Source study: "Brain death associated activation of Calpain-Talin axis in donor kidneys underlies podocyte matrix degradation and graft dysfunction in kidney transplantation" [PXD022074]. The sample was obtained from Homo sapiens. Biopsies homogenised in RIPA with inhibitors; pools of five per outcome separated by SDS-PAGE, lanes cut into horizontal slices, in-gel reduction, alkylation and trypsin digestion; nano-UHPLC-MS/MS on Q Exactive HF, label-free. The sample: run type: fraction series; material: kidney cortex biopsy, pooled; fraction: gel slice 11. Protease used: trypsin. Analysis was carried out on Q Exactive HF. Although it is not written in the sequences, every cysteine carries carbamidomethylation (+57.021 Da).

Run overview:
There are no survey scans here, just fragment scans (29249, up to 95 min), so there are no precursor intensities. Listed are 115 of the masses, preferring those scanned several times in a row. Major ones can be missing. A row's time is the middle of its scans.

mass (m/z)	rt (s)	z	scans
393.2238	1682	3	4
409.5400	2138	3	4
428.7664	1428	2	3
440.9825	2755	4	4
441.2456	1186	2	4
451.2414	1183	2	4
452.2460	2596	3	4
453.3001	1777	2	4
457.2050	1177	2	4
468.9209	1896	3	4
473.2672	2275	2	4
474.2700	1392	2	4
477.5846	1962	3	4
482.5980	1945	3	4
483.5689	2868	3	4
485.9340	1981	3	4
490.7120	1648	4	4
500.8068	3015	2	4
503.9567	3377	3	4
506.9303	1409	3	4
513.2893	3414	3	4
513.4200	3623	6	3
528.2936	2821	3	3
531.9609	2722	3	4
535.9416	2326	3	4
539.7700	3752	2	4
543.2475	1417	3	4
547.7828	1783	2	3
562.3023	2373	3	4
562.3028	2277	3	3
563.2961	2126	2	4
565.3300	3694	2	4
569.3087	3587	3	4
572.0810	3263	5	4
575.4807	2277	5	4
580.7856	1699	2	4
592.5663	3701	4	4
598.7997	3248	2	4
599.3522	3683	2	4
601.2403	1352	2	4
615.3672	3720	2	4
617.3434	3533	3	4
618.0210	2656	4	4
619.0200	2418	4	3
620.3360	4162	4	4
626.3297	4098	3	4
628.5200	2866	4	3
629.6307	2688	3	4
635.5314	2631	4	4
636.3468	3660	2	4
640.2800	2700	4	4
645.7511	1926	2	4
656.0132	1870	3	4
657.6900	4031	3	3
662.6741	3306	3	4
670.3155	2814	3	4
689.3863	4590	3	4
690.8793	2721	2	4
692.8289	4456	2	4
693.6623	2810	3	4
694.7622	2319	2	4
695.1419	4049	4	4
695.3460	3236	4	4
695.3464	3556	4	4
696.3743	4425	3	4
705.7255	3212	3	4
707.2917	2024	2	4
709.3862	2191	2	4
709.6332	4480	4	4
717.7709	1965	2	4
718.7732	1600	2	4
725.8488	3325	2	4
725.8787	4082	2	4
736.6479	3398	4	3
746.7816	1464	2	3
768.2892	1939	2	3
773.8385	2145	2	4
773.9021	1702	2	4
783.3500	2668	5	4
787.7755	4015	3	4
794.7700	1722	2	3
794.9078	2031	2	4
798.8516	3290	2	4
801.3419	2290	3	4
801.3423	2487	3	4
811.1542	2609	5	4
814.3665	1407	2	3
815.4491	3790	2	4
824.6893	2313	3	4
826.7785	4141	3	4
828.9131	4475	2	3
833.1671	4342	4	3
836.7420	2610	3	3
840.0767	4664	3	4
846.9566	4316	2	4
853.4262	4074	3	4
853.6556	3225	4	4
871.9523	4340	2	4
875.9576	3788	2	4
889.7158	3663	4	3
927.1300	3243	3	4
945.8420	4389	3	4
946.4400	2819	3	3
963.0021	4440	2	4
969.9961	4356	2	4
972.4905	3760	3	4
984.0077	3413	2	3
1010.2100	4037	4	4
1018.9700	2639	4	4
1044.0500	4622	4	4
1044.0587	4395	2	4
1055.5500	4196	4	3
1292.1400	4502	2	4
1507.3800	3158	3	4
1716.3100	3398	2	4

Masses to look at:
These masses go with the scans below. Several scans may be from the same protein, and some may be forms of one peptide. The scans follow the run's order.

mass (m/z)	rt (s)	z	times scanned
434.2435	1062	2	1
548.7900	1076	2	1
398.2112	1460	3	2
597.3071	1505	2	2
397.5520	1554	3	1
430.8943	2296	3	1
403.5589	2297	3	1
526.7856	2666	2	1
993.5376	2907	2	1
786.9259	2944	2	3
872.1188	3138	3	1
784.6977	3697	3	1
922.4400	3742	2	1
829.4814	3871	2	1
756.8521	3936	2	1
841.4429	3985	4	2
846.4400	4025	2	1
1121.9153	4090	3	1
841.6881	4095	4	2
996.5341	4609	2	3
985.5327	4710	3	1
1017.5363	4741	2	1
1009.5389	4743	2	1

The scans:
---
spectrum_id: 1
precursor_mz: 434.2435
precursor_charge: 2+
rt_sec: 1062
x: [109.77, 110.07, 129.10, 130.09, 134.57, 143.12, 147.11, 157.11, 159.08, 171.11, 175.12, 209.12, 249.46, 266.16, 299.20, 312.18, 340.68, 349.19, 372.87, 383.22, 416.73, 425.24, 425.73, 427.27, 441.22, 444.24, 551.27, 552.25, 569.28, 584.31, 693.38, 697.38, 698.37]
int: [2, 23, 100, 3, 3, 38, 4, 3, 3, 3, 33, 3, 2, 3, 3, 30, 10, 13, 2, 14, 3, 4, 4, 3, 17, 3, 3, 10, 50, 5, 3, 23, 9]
Marked peaks: 175.12 y1 | 312.18 y2 | 441.22 y3 | 569.28 y4 | 697.38 y5 | 349.19 y5²⁺ | 171.11 b2 | 299.20 b3 | 427.27 b4 | 157.11 y1-H2O | 551.27 y4-H2O | 552.25 y4-NH3 | 340.68 y5-NH3²⁺ | 143.12 a2 | 425.24 precursor-H2O²⁺ | 425.73 precursor-NH3²⁺ | 110.07 imm(H)
Putative IDs:
1. GLKQEHR - high
From: Vacuolar protein sorting-associated protein 33B (VPS33B, Q9H267)

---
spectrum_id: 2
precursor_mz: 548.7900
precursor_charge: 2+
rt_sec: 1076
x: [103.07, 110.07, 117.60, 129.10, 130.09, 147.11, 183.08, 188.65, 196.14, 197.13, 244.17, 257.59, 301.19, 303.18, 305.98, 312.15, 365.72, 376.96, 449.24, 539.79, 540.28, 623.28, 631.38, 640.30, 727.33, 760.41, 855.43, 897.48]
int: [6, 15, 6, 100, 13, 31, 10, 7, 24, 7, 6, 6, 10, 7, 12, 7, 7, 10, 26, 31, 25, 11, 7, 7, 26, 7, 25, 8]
Marked peaks: 147.11 y1 | 244.17 y2 | 301.19 y3 | 640.30 y6 | 727.33 y7 | 855.43 y8 | 129.10 y1-H2O | 130.09 y1-NH3 | 623.28 y6-NH3 | 539.79 precursor-H2O²⁺ | 540.28 precursor-NH3²⁺ | 110.07 imm(H)
Putative IDs:
1. QLKSDSHGPK - high
From: Cytoskeleton-associated protein 4 (CKAP4, Q07065)

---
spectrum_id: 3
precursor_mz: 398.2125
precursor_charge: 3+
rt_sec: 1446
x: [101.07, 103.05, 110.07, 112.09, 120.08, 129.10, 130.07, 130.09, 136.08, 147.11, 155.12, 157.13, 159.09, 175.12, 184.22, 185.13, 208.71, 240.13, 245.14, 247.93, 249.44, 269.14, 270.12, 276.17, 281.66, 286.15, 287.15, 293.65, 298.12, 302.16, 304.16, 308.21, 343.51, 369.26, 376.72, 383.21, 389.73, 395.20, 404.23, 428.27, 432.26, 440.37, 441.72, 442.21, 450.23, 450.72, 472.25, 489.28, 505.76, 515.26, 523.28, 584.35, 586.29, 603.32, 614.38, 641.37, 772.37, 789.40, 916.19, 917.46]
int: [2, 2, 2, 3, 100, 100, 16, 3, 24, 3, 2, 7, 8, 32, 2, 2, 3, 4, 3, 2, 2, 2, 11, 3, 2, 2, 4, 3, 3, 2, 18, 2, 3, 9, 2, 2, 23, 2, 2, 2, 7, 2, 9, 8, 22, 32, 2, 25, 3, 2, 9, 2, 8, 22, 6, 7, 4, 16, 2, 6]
Marked peaks: 175.12 y1 | 304.16 y2 | 432.26 y3 | 489.28 y4 | 245.14 y4²⁺ | 603.32 y5 | 302.16 y5²⁺ | 789.40 y6 | 395.20 y6²⁺ | 917.46 y7 | 523.28 y8²⁺ | 276.17 b2 | 404.23 b3 | 286.15 y2-H2O | 472.25 y4-NH3 | 586.29 y5-NH3 | 293.65 y5-NH3²⁺ | 772.37 y6-NH3 | 450.23 y7-H2O²⁺ | 450.72 y7-NH3²⁺ | 101.07 imm(Q) | 112.09 imm(R-NH3) | 120.08 imm(F) | 159.09 imm(W)
Putative IDs:
1. FKQWNGKER - high
From: Apoptosis-inducing factor 1, mitochondrial (AIFM1, O95831)

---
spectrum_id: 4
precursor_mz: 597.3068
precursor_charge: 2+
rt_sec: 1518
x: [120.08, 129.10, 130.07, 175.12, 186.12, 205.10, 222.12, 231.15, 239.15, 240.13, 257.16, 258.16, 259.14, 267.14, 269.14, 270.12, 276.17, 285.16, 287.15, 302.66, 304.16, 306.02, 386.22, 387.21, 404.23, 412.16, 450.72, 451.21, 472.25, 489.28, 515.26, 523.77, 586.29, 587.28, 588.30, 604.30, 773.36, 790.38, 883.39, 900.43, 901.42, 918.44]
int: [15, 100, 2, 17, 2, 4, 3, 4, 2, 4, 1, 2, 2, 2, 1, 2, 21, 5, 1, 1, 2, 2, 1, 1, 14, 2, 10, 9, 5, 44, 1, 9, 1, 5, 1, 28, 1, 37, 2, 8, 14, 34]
Compared with scan 3, this peptide measures about 0.98 Da heavier. Shared peaks include scan 3's b2, b3, y1, y2 and y4. Moved by the same mass, divided by the ion's charge: scan 3's y5 to 604.30, y5²⁺ to 302.66, y6 to 790.38, y7 to 918.44, y8²⁺ to 523.77.
Marked peaks: 175.12 y1 | 304.16 y2 | 489.28 y4 | 604.30 y5 | 302.66 y5²⁺ | 790.38 y6 | 918.44 y7 | 523.77 y8²⁺ | 276.17 b2 | 404.23 b3 | 472.25 y4-NH3 | 586.29 y5-H2O | 587.28 y5-NH3 | 773.36 y6-NH3 | 900.43 y7-H2O | 901.42 y7-NH3 | 450.72 y7-H2O²⁺ | 451.21 y7-NH3²⁺ | 258.16 b2-H2O | 259.14 b2-NH3 | 386.22 b3-H2O | 387.21 b3-NH3 | 287.15 b4-NH3²⁺ | 588.30 precursor-H2O²⁺ | 186.12 int. GK | 257.16 int. KQ | 120.08 imm(F)
Putative IDs:
1. FKQWN(deam)GKER - high
From: Apoptosis-inducing factor 1, mitochondrial (AIFM1, O95831)

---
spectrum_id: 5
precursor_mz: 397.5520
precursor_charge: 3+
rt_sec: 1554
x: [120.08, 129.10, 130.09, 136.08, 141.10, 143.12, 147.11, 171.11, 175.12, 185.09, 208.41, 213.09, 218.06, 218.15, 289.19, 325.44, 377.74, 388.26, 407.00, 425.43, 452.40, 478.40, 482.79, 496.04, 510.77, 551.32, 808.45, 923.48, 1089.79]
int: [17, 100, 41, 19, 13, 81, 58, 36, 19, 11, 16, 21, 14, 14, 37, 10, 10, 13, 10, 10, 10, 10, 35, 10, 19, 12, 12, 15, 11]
Marked peaks: 147.11 y1 | 218.15 y2 | 289.19 y3 | 388.26 y4 | 551.32 y5 | 808.45 y7 | 923.48 y8 | 510.77 y9²⁺ | 171.11 b2 | 129.10 y1-H2O | 130.09 y1-NH3 | 143.12 a2 | 185.09 int. PD-CO | 213.09 int. PD | 136.08 imm(Y)
Putative IDs:
1. VAPDEKYVAAK - high
From: Prolyl endopeptidase-like (PREPL, Q4J6C6)

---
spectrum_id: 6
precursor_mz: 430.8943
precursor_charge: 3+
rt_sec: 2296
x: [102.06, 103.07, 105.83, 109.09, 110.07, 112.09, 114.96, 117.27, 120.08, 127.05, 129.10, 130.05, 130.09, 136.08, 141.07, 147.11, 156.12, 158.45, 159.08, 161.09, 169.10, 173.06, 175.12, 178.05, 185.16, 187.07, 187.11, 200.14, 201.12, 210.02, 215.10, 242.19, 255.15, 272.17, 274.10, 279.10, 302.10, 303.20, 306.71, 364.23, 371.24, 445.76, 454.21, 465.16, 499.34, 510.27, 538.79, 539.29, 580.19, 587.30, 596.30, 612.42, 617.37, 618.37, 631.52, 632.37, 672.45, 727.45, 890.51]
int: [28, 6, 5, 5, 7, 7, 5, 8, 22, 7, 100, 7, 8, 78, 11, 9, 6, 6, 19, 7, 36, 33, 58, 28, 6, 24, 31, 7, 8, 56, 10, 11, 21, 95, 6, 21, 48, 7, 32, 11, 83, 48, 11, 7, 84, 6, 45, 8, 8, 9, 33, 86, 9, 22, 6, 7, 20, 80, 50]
Marked peaks: 175.12 y1 | 272.17 y2 | 371.24 y3 | 499.34 y4 | 612.42 y5 | 306.71 y5²⁺ | 727.45 y6 | 364.23 y6²⁺ | 890.51 y7 | 445.76 y7²⁺ | 510.27 y8²⁺ | 538.79 y9²⁺ | 596.30 y10²⁺ | 215.10 b2 | 255.15 y2-NH3 | 587.30 y10-H2O²⁺ | 187.11 a2 | 159.08 int. GE-CO | 173.06 int. DG | 187.07 int. GE | 242.19 int. LK | 279.10 int. YD | 302.10 int. DGE | 465.16 int. DGEY | 102.06 imm(E) | 112.09 imm(R-NH3) | 136.08 imm(Y)
Putative IDs:
1. VDGEYDLKVPR - high
From: Vacuolar protein sorting-associated protein 33B (VPS33B, Q9H267)

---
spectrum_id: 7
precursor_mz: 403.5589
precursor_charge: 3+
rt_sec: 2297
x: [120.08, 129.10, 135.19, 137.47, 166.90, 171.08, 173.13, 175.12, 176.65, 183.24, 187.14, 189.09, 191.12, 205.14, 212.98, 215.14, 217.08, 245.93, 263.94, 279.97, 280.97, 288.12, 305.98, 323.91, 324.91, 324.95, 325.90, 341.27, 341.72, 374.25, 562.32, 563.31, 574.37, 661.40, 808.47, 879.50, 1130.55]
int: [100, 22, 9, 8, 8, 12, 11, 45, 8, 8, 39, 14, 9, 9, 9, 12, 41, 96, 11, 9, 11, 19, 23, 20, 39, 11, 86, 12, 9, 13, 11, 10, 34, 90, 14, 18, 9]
Marked peaks: 175.12 y1 | 374.25 y3 | 574.37 y5 | 661.40 y6 | 808.47 y7 | 879.50 y8 | 215.14 b2 | 187.14 a2 | 189.09 int. TD-CO | 217.08 int. TD | 288.12 int. TDA | 120.08 imm(F)
Putative IDs:
1. ITDAFSSLAKR - high
From: Vacuolar protein sorting-associated protein 33B (VPS33B, Q9H267)

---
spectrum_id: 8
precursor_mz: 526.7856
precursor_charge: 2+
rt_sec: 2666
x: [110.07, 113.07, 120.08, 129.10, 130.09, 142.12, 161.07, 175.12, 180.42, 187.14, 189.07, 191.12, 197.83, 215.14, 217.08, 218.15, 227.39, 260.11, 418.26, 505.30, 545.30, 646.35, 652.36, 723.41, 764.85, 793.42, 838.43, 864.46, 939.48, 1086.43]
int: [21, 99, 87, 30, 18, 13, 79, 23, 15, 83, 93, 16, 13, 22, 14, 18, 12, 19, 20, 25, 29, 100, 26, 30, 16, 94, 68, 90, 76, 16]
Against scan 7, the neutral mass is about 156.10 Da lighter. The peaks in common include scan 7's b2. Moved by the same mass: that scan's y3 to 218.15 (y2 here), y5 to 418.26 (y4 here), y6 to 505.30 (y5 here), y7 to 652.36 (y6 here), y8 to 723.41 (y7 here).
Marked peaks: 218.15 y2 | 418.26 y4 | 505.30 y5 | 652.36 y6 | 723.41 y7 | 838.43 y8 | 939.48 y9 | 215.14 b2 | 129.10 y1-H2O | 130.09 y1-NH3 | 187.14 a2 | 120.08 imm(F)
Putative IDs:
1. ITDAFSSLAK - high
From: Vacuolar protein sorting-associated protein 33B (VPS33B, Q9H267)

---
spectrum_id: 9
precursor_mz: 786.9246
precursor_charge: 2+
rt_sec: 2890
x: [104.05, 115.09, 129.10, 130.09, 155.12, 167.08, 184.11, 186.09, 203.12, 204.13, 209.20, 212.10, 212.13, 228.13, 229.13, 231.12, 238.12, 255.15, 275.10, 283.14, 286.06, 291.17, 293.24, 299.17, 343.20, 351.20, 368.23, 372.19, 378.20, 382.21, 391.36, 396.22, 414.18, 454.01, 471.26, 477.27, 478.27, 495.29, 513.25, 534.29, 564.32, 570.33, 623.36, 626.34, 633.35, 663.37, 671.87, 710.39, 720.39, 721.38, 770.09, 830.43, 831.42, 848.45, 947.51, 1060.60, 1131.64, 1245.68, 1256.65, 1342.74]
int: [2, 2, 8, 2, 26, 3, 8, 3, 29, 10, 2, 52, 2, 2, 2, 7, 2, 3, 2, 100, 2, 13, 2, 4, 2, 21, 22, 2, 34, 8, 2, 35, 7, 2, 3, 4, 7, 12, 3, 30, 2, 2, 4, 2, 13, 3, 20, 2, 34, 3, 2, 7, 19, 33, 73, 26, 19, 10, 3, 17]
Marked peaks: 204.13 y2 | 291.17 y3 | 378.20 y4 | 477.27 y5 | 534.29 y6 | 633.35 y7 | 720.39 y8 | 848.45 y9 | 947.51 y10 | 1060.60 y11 | 1131.64 y12 | 1245.68 y13 | 1342.74 y14 | 671.87 y14²⁺ | 231.12 b2 | 513.25 b5 | 626.34 b6 | 129.10 y1-H2O | 130.09 y1-NH3 | 830.43 y9-H2O | 831.42 y9-NH3 | 663.37 y14-NH3²⁺ | 203.12 a2 | 184.11 int. PN-CO | 186.09 int. NA | 212.10 int. PN | 228.13 int. VQ | 283.14 int. PNA | 299.17 int. NAI | 343.20 int. SVGV | 396.22 int. PNAI | 414.18 int. MPNA | 104.05 imm(M)
Putative IDs:
1. VMPNAIVQSVGVSSGK - high
From: Apoptosis-inducing factor 1, mitochondrial (AIFM1, O95831)

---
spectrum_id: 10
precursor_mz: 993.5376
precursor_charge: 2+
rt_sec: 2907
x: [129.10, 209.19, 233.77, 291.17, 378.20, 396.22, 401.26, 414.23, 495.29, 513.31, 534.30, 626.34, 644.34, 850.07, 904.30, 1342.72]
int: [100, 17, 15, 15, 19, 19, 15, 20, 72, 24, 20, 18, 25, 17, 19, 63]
Against scan 9, the neutral mass is about 413.23 Da heavier. Recurring here: that scan's y3, y4, y6 and y14. Moved by the same mass: scan 9's b2 to 644.34 (b6 here).
Marked peaks: 291.17 y3 | 378.20 y4 | 534.30 y6 | 1342.72 y14 | 414.23 b4 | 513.31 b5 | 644.34 b6 | 129.10 y1-H2O | 396.22 b4-H2O | 495.29 b5-H2O | 626.34 b6-H2O
Putative IDs:
1. EGVKVMPNAIVQSVGVSSGK - fairly high
From: Apoptosis-inducing factor 1, mitochondrial (AIFM1, O95831)

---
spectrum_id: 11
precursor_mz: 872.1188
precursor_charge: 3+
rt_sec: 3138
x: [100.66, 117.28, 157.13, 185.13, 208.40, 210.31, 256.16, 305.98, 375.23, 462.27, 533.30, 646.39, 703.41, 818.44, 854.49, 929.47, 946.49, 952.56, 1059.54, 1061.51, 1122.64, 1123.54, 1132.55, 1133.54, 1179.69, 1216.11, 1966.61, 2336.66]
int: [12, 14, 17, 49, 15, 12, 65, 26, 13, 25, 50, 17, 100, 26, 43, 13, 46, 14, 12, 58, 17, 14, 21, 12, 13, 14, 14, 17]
Marked peaks: 375.23 y3 | 462.27 y4 | 533.30 y5 | 646.39 y6 | 703.41 y7 | 818.44 y8 | 946.49 y9 | 1061.51 y10 | 1132.55 y11 | 1059.54 y21²⁺ | 1123.54 y22²⁺ | 185.13 b2 | 256.16 b3 | 952.56 b9 | 1122.64 b11 | 1179.69 b12 | 929.47 y9-NH3 | 157.13 a2
Putative IDs:
1. LAALQGRLEGLGSSEADQDGLASTVR - high
From: Cytoskeleton-associated protein 4 (CKAP4, Q07065)

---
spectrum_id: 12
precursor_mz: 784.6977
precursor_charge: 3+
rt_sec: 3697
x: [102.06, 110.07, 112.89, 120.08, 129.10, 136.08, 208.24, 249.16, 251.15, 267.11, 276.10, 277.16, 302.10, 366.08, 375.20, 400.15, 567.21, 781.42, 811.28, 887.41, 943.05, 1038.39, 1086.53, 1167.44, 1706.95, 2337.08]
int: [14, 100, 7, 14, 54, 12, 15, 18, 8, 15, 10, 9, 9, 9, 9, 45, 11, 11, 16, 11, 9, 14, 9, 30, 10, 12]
Marked peaks: 400.15 y3 | 887.41 y7 | 1086.53 y9 | 302.10 b3 | 567.21 b5 | 811.28 b7 | 1038.39 b9 | 1167.44 b10 | 251.15 int. IH | 267.11 int. HE | 375.20 int. LFN | 102.06 imm(E) | 110.07 imm(H) | 120.08 imm(F)
Putative IDs:
1. DGEQHEDLNEVAKLFNIHED - fairly high
From: Apoptosis-inducing factor 1, mitochondrial (AIFM1, O95831)

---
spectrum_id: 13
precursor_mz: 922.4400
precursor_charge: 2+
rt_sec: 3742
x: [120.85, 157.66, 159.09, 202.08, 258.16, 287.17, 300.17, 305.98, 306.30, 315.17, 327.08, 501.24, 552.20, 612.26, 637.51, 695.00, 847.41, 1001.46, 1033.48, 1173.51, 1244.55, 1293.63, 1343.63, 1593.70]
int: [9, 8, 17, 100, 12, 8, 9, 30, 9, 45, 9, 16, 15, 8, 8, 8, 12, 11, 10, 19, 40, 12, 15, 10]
Marked peaks: none
Putative IDs: unidentified

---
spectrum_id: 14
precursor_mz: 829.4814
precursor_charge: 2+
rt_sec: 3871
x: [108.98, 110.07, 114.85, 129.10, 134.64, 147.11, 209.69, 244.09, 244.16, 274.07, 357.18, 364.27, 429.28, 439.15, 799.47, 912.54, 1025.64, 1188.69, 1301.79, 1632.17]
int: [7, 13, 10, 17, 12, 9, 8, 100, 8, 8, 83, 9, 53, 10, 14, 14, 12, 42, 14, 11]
Marked peaks: 147.11 y1 | 429.28 y4 | 799.47 y7 | 912.54 y8 | 1025.64 y9 | 1188.69 y10 | 1301.79 y11 | 244.09 b2 | 357.18 b3 | 129.10 y1-H2O
Putative IDs:
1. DQLIYLLEQLPGKK - high
From: Vacuolar protein sorting-associated protein 33B (VPS33B, Q9H267)

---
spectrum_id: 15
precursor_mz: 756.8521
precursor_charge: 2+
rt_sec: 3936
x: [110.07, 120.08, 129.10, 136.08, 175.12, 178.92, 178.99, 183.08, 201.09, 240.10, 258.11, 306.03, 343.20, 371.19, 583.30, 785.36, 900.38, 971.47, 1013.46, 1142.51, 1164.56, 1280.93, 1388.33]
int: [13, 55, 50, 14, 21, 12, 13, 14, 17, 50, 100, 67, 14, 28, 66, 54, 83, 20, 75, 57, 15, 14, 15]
Marked peaks: 175.12 y1 | 583.30 y5 | 785.36 y7 | 900.38 y8 | 1013.46 y9 | 1142.51 y10 | 201.09 b2 | 258.11 b3 | 371.19 b4 | 183.08 b2-H2O | 240.10 b3-H2O | 343.20 a4 | 120.08 imm(F)
Putative IDs:
1. (ac)-TGGLEIDSDFGGFR - fairly high
From: Apoptosis-inducing factor 1, mitochondrial (AIFM1, O95831)

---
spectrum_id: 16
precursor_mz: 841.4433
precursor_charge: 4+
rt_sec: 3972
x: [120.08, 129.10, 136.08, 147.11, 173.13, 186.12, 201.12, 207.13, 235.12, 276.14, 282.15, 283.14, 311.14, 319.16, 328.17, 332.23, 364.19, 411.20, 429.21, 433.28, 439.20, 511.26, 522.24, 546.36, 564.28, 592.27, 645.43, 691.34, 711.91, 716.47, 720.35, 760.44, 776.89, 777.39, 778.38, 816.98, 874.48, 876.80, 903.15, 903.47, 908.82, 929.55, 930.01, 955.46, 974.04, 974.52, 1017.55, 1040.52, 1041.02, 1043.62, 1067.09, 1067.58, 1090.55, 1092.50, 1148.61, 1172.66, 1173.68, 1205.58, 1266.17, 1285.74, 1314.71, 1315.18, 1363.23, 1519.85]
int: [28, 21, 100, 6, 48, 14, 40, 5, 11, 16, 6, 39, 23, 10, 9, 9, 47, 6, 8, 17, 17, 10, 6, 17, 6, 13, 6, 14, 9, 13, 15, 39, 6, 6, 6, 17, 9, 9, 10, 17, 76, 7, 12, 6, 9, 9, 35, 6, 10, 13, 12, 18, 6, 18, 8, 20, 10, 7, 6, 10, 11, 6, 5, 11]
Marked peaks: 147.11 y1 | 332.23 y3 | 433.28 y4 | 546.36 y5 | 645.43 y6 | 716.47 y7 | 1043.62 y11 | 1172.66 y12 | 1285.74 y13 | 711.91 y14²⁺ | 1519.85 y15 | 760.44 y15²⁺ | 816.98 y16²⁺ | 874.48 y17²⁺ | 974.04 y19²⁺ | 1017.55 y20²⁺ | 1067.09 y21²⁺ | 1148.61 y22²⁺ | 908.82 y26³⁺ | 201.12 b2 | 364.19 b3 | 511.26 b4 | 129.10 y1-H2O | 930.01 y18-NH3²⁺ | 173.13 a2 | 186.12 int. GK | 207.13 int. PH-CO | 235.12 int. PH | 276.14 int. FQ | 282.15 int. PPS | 283.14 int. YF-CO | 311.14 int. YF | 429.21 int. PPSF | 439.20 int. YFQ | 592.27 int. PPSFY | 691.34 int. PPSFYV | 120.08 imm(F) | 136.08 imm(Y)
Putative IDs:
1. SIYFQPPSFYVSAQDLPHIENGGVAVLTGKK - high
From: Apoptosis-inducing factor 1, mitochondrial (AIFM1, O95831)

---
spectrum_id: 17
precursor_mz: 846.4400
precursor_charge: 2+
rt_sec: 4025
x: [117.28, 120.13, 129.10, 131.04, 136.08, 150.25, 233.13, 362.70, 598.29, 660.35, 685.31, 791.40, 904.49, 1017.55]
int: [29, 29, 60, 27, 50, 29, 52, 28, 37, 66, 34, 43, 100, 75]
Marked peaks: 660.35 y6 | 791.40 y7 | 904.49 y8 | 1017.55 y9 | 233.13 a2
Putative IDs:
1. M(ox)LPM(ox)GLIIMPGMISR - fairly high
From: Sodium/mannose cotransporter SLC5A10 (SLC5A10, A0PJK1)

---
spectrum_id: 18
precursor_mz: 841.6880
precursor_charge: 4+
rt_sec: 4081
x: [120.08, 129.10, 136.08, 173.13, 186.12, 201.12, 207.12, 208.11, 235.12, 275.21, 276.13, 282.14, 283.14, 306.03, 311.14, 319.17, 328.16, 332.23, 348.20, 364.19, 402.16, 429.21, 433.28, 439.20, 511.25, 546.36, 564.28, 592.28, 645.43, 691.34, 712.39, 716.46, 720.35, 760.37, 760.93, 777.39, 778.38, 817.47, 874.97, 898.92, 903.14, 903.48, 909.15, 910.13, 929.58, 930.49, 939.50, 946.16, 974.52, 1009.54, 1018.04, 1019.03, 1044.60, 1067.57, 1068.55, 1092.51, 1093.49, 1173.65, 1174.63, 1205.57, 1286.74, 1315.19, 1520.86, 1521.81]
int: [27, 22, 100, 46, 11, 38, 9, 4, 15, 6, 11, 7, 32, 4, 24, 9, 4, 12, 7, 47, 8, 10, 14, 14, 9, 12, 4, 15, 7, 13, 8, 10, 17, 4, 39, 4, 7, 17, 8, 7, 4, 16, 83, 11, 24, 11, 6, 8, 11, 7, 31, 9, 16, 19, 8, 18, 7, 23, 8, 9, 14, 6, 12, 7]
Compared with scan 16, the neutral mass is about 0.98 Da heavier. The peaks in common include that scan's b2, b3, b4, y3, y4, y5, y6 and y7. Moved by the same mass, divided by the ion's charge: scan 16's y11 to 1044.60, y12 to 1173.65, y13 to 1286.74, y14²⁺ to 712.39, y15 to 1520.86.
Marked peaks: 275.21 y2 | 332.23 y3 | 433.28 y4 | 546.36 y5 | 645.43 y6 | 716.46 y7 | 929.58 y10 | 1044.60 y11 | 1173.65 y12 | 1286.74 y13 | 712.39 y14²⁺ | 1520.86 y15 | 760.93 y15²⁺ | 817.47 y16²⁺ | 874.97 y17²⁺ | 974.52 y19²⁺ | 1018.04 y20²⁺ | 1067.57 y21²⁺ | 909.15 y26³⁺ | 201.12 b2 | 364.19 b3 | 511.25 b4 | 129.10 y1-H2O | 930.49 y18-NH3²⁺ | 1009.54 y20-NH3²⁺ | 173.13 a2 | 186.12 int. GK | 207.12 int. PH-CO | 235.12 int. PH | 276.13 int. FQ | 282.14 int. PPS | 283.14 int. YF-CO | 311.14 int. YF | 348.20 int. LPH | 402.16 int. SAQD | 429.21 int. PPSF | 439.20 int. YFQ | 592.28 int. PPSFY | 691.34 int. PPSFYV | 120.08 imm(F) | 136.08 imm(Y)
Putative IDs:
1. SIYFQPPSFYVSAQDLPHIEN(deam)GGVAVLTGKK - high
From: Apoptosis-inducing factor 1, mitochondrial (AIFM1, O95831)

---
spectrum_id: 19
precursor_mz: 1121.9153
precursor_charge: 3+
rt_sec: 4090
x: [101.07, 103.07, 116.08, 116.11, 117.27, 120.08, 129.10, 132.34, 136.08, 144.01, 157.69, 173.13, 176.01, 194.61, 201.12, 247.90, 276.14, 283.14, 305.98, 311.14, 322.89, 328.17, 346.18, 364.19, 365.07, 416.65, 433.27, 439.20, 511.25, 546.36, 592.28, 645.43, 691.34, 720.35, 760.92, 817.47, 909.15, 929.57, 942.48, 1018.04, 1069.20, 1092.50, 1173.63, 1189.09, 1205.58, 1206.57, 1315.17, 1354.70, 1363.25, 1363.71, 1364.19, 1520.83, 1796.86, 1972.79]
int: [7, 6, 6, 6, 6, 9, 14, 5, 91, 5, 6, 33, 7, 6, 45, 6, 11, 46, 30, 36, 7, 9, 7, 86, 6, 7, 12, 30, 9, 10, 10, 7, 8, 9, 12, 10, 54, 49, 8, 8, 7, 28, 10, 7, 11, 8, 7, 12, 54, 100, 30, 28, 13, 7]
Same neutral mass as scan 18, at another charge and at about the same time. Shared peaks include scan 18's y5, y6, y10, y12, y15, y15²⁺, y16²⁺ and y20²⁺.
Marked peaks: 433.27 y4 | 546.36 y5 | 645.43 y6 | 929.57 y10 | 1173.63 y12 | 1520.83 y15 | 760.92 y15²⁺ | 817.47 y16²⁺ | 1018.04 y20²⁺ | 201.12 b2 | 364.19 b3 | 511.25 b4 | 129.10 y1-H2O | 1354.70 y26-NH3²⁺ | 346.18 b3-H2O | 173.13 a2 | 276.14 int. FQ | 283.14 int. YF-CO | 311.14 int. YF | 439.20 int. YFQ | 592.28 int. PPSFY | 691.34 int. PPSFYV | 101.07 imm(Q) | 120.08 imm(F) | 136.08 imm(Y)
Putative IDs:
1. SIYFQPPSFYVSAQDLPHIEN(deam)GGVAVLTGKK - fairly high
From: Apoptosis-inducing factor 1, mitochondrial (AIFM1, O95831)

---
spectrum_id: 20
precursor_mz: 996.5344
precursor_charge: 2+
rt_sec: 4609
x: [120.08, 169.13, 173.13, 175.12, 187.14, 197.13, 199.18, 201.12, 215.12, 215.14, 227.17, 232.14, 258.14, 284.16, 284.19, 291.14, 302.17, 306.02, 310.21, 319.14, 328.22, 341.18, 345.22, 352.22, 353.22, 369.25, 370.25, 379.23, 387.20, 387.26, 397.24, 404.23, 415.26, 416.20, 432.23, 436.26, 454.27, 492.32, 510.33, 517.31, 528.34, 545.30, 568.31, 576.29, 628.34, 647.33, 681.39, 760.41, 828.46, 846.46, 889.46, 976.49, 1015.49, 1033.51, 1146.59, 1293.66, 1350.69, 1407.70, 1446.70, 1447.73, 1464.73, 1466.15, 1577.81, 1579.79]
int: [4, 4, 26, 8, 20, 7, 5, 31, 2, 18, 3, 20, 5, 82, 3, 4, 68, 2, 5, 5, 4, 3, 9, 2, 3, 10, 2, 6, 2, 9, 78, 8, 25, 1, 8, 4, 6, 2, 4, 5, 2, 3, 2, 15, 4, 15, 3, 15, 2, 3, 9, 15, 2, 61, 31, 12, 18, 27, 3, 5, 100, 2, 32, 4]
Marked peaks: 175.12 y1 | 232.14 y2 | 345.22 y3 | 576.29 y5 | 647.33 y6 | 760.41 y7 | 889.46 y8 | 976.49 y9 | 1033.51 y10 | 1146.59 y11 | 1293.66 y12 | 1350.69 y13 | 1407.70 y14 | 1464.73 y15 | 1577.81 y16 | 201.12 b2 | 302.17 b3 | 415.26 b4 | 528.34 b5 | 215.12 y2-NH3 | 284.16 b3-H2O | 397.24 b4-H2O | 510.33 b5-H2O | 681.39 b8-H2O | 828.46 b9-H2O | 173.13 a2 | 387.26 a4 | 187.14 int. IT-CO | 197.13 int. IT-H2O | 199.18 int. II-CO | 215.14 int. IT | 227.17 int. II | 258.14 int. LGS | 284.19 int. IIG | 310.21 int. ITI-H2O | 319.14 int. GGGF | 328.22 int. ITI | 120.08 imm(F)
Putative IDs:
1. SITIIGGGFLGSELACALGR - high
From: Apoptosis-inducing factor 1, mitochondrial (AIFM1, O95831)

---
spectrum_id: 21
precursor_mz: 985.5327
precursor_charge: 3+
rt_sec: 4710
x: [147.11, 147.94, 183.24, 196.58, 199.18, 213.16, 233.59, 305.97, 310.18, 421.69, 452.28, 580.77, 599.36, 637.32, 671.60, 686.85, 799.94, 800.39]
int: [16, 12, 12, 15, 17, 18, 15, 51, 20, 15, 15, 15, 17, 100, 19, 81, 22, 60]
Marked peaks: 147.11 y1 | 310.18 y2 | 800.39 y8 | 637.32 b14²⁺ | 686.85 b15²⁺ | 799.94 b17²⁺ | 213.16 int. VL
Putative IDs:
1. SSGASGGKIDNSVLVLIVGLSTVGAGAYAYK - low
From: Apoptosis-inducing factor 1, mitochondrial (AIFM1, O95831), if the peptide is right

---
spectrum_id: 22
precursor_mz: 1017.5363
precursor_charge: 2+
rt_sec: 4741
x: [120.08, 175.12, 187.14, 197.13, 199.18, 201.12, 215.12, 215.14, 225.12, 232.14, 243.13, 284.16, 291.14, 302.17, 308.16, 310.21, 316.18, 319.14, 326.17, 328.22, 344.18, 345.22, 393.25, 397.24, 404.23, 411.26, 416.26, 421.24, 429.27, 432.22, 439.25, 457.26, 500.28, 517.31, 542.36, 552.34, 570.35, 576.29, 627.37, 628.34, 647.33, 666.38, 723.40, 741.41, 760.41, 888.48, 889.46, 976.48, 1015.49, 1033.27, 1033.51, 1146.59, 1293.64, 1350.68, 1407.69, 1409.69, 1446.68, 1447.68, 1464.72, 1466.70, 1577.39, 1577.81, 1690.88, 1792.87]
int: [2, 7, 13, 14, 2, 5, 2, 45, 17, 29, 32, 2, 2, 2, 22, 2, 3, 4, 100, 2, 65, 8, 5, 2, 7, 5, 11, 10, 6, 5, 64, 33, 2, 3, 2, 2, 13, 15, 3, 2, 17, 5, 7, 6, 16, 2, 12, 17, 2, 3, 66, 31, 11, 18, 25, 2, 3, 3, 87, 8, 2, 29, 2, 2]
Against scan 20, the neutral mass is about 42.00 Da heavier. Shared peaks include that scan's y9, y10, y11, y12, y13, y14, y15 and y16. Moved by the same mass: that scan's b2 to 243.13, b3 to 344.18, b4 to 457.26, b5 to 570.35.
Marked peaks: 175.12 y1 | 232.14 y2 | 345.22 y3 | 416.26 y4 | 576.29 y5 | 647.33 y6 | 760.41 y7 | 889.46 y8 | 976.48 y9 | 1033.51 y10 | 1146.59 y11 | 1293.64 y12 | 1350.68 y13 | 1407.69 y14 | 1464.72 y15 | 1577.81 y16 | 1690.88 y17 | 243.13 b2 | 344.18 b3 | 457.26 b4 | 570.35 b5 | 627.37 b6 | 741.41 b8 | 888.48 b9 | 215.12 y2-NH3 | 1015.49 y10-H2O | 1447.68 y15-NH3 | 225.12 b2-H2O | 326.17 b3-H2O | 439.25 b4-H2O | 552.34 b5-H2O | 666.38 b7-H2O | 723.40 b8-H2O | 215.14 a2 | 316.18 a3 | 429.27 a4 | 310.21 int. ITI-H2O | 319.14 int. GGGF | 328.22 int. ITI | 120.08 imm(F)
Putative IDs:
1. (ac)-SITIIGGGFLGSELACALGR - fairly high
From: Apoptosis-inducing factor 1, mitochondrial (AIFM1, O95831)

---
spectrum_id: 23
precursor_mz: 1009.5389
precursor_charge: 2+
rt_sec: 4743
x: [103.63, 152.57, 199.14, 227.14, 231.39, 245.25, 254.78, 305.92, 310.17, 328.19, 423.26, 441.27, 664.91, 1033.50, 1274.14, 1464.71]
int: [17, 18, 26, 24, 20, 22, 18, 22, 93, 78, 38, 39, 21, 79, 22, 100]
Marked peaks: 1033.50 y10 | 1464.71 y15 | 227.14 b2 | 328.19 b3 | 441.27 b4 | 310.17 b3-H2O | 423.26 b4-H2O | 199.14 a2
Putative IDs:
1. (+26)-SITIIGGGFLGSELACALGR - low
From: Apoptosis-inducing factor 1, mitochondrial (AIFM1, O95831), if the peptide is right

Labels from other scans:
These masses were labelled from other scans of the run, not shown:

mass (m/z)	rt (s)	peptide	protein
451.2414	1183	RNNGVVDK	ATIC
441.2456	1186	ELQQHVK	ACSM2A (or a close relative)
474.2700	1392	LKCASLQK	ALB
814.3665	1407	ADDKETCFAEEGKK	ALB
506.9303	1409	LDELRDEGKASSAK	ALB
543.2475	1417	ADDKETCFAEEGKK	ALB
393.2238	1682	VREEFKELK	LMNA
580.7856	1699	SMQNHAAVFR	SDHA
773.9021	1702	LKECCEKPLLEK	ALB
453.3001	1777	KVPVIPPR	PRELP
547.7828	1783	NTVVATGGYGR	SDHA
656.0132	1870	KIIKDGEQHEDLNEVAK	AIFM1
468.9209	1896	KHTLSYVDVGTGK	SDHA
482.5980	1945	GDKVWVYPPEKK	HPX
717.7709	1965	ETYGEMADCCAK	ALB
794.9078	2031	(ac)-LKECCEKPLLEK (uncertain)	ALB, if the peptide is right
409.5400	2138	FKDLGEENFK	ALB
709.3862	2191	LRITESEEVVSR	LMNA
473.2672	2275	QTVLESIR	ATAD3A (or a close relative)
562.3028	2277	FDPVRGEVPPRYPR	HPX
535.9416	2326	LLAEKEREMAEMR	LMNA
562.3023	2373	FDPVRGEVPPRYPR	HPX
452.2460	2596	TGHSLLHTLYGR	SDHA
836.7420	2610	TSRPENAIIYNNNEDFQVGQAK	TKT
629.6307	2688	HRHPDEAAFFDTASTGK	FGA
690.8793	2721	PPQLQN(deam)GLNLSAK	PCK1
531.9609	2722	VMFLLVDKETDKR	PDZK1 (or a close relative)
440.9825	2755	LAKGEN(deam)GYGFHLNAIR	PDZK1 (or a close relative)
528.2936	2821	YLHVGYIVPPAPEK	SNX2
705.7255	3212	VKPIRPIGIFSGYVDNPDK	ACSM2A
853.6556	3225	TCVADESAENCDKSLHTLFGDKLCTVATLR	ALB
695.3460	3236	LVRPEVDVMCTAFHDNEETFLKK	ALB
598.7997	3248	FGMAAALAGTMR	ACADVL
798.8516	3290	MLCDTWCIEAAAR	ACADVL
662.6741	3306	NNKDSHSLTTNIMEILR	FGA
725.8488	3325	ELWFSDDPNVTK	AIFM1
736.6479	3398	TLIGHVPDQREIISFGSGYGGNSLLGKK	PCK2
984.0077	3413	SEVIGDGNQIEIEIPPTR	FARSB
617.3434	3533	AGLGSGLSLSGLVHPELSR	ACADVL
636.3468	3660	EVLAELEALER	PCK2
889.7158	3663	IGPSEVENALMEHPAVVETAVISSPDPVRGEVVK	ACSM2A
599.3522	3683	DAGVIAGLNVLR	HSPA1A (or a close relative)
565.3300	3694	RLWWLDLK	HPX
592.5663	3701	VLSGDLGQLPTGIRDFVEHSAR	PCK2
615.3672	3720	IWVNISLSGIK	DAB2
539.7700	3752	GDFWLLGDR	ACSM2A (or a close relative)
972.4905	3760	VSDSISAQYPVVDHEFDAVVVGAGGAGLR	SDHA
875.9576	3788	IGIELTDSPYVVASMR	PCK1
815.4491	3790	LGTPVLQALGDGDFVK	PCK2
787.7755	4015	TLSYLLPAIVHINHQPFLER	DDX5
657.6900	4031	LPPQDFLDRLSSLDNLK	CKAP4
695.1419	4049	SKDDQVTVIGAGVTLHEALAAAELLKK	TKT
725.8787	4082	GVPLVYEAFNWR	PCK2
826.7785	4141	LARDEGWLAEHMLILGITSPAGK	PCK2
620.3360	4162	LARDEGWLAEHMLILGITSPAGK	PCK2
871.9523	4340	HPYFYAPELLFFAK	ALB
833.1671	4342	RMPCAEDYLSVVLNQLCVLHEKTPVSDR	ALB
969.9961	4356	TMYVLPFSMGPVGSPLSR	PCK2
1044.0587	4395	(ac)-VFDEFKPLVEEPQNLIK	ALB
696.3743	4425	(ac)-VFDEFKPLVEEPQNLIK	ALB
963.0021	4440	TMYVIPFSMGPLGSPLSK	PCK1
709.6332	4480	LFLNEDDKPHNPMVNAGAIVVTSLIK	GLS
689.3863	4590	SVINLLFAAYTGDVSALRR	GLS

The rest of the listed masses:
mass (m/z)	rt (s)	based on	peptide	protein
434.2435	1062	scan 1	GLKQEHR	VPS33B
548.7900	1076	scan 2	QLKSDSHGPK	CKAP4
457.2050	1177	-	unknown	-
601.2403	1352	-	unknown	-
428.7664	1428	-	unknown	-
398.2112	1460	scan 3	FKQWNGKER	AIFM1
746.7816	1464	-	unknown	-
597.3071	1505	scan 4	FKQWN(deam)GKER	AIFM1
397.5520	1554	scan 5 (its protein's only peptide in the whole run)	VAPDEKYVAAK	PREPL (rests on one peptide)
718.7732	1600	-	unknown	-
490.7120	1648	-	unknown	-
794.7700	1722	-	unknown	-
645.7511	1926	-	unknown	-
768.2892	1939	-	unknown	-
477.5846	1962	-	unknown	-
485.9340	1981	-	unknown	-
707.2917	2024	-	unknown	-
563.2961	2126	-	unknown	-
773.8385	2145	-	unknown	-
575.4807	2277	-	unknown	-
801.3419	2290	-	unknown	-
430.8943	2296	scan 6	VDGEYDLKVPR	VPS33B
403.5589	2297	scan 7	ITDAFSSLAKR	VPS33B
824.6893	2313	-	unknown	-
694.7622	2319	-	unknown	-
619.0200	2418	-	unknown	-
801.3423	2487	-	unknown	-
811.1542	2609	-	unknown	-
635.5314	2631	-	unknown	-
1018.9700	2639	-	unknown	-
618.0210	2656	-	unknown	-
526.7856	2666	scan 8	ITDAFSSLAK	VPS33B
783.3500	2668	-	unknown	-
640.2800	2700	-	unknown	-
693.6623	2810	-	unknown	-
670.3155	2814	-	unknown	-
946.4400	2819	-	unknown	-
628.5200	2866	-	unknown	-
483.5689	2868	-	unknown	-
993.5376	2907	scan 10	EGVKVMPNAIVQSVGVSSGK	AIFM1
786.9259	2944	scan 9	VMPNAIVQSVGVSSGK	AIFM1
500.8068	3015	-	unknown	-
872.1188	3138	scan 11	LAALQGRLEGLGSSEADQDGLASTVR	CKAP4
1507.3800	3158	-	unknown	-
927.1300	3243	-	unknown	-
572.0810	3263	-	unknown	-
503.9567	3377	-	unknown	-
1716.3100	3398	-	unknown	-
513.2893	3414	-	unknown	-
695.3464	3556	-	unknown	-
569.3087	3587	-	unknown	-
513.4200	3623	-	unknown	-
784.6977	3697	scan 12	DGEQHEDLNEVAKLFNIHED	AIFM1
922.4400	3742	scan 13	unknown	-
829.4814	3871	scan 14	DQLIYLLEQLPGKK	VPS33B
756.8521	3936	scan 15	(ac)-TGGLEIDSDFGGFR	AIFM1
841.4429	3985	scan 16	SIYFQPPSFYVSAQDLPHIENGGVAVLTGKK	AIFM1
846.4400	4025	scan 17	M(ox)LPM(ox)GLIIMPGMISR	SLC5A10
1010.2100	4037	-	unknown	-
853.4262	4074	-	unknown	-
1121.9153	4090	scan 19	SIYFQPPSFYVSAQDLPHIEN(deam)GGVAVLTGKK	AIFM1
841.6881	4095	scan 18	SIYFQPPSFYVSAQDLPHIEN(deam)GGVAVLTGKK	AIFM1
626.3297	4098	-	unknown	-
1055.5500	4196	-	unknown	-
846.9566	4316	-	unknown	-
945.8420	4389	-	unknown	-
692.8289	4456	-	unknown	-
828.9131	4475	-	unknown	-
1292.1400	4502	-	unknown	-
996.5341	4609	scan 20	SITIIGGGFLGSELACALGR	AIFM1
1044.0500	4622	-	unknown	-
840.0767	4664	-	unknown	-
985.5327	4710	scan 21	SSGASGGKIDNSVLVLIVGLSTVGAGAYAYK (uncertain)	AIFM1, if the peptide is right
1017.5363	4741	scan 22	(ac)-SITIIGGGFLGSELACALGR	AIFM1
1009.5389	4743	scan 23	(+26)-SITIIGGGFLGSELACALGR (only a guess)	AIFM1, if the peptide is right

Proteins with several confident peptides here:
- Scans 1, 6, 7, 8 and 14: 5 peptides of Vacuolar protein sorting-associated protein 33B (VPS33B, Q9H267). These scans cover residues 24-37, 333-339, 471-481 and 497-507 of its 617 residues.
- Scans 2 and 11: 2 peptides of Cytoskeleton-associated protein 4 (CKAP4, Q07065). These scans cover residues 379-388 and 448-473 of its 602 residues.
- Scans 3, 4, 9, 10, 12, 15, 16, 18, 19, 20 and 22: 7 peptides of Apoptosis-inducing factor 1, mitochondrial (AIFM1, O95831). These scans cover residues 193-232, 302-321, 359-378, 409-422 and 594-613 of its 613 residues. Scans 21 and 23 may belong here too.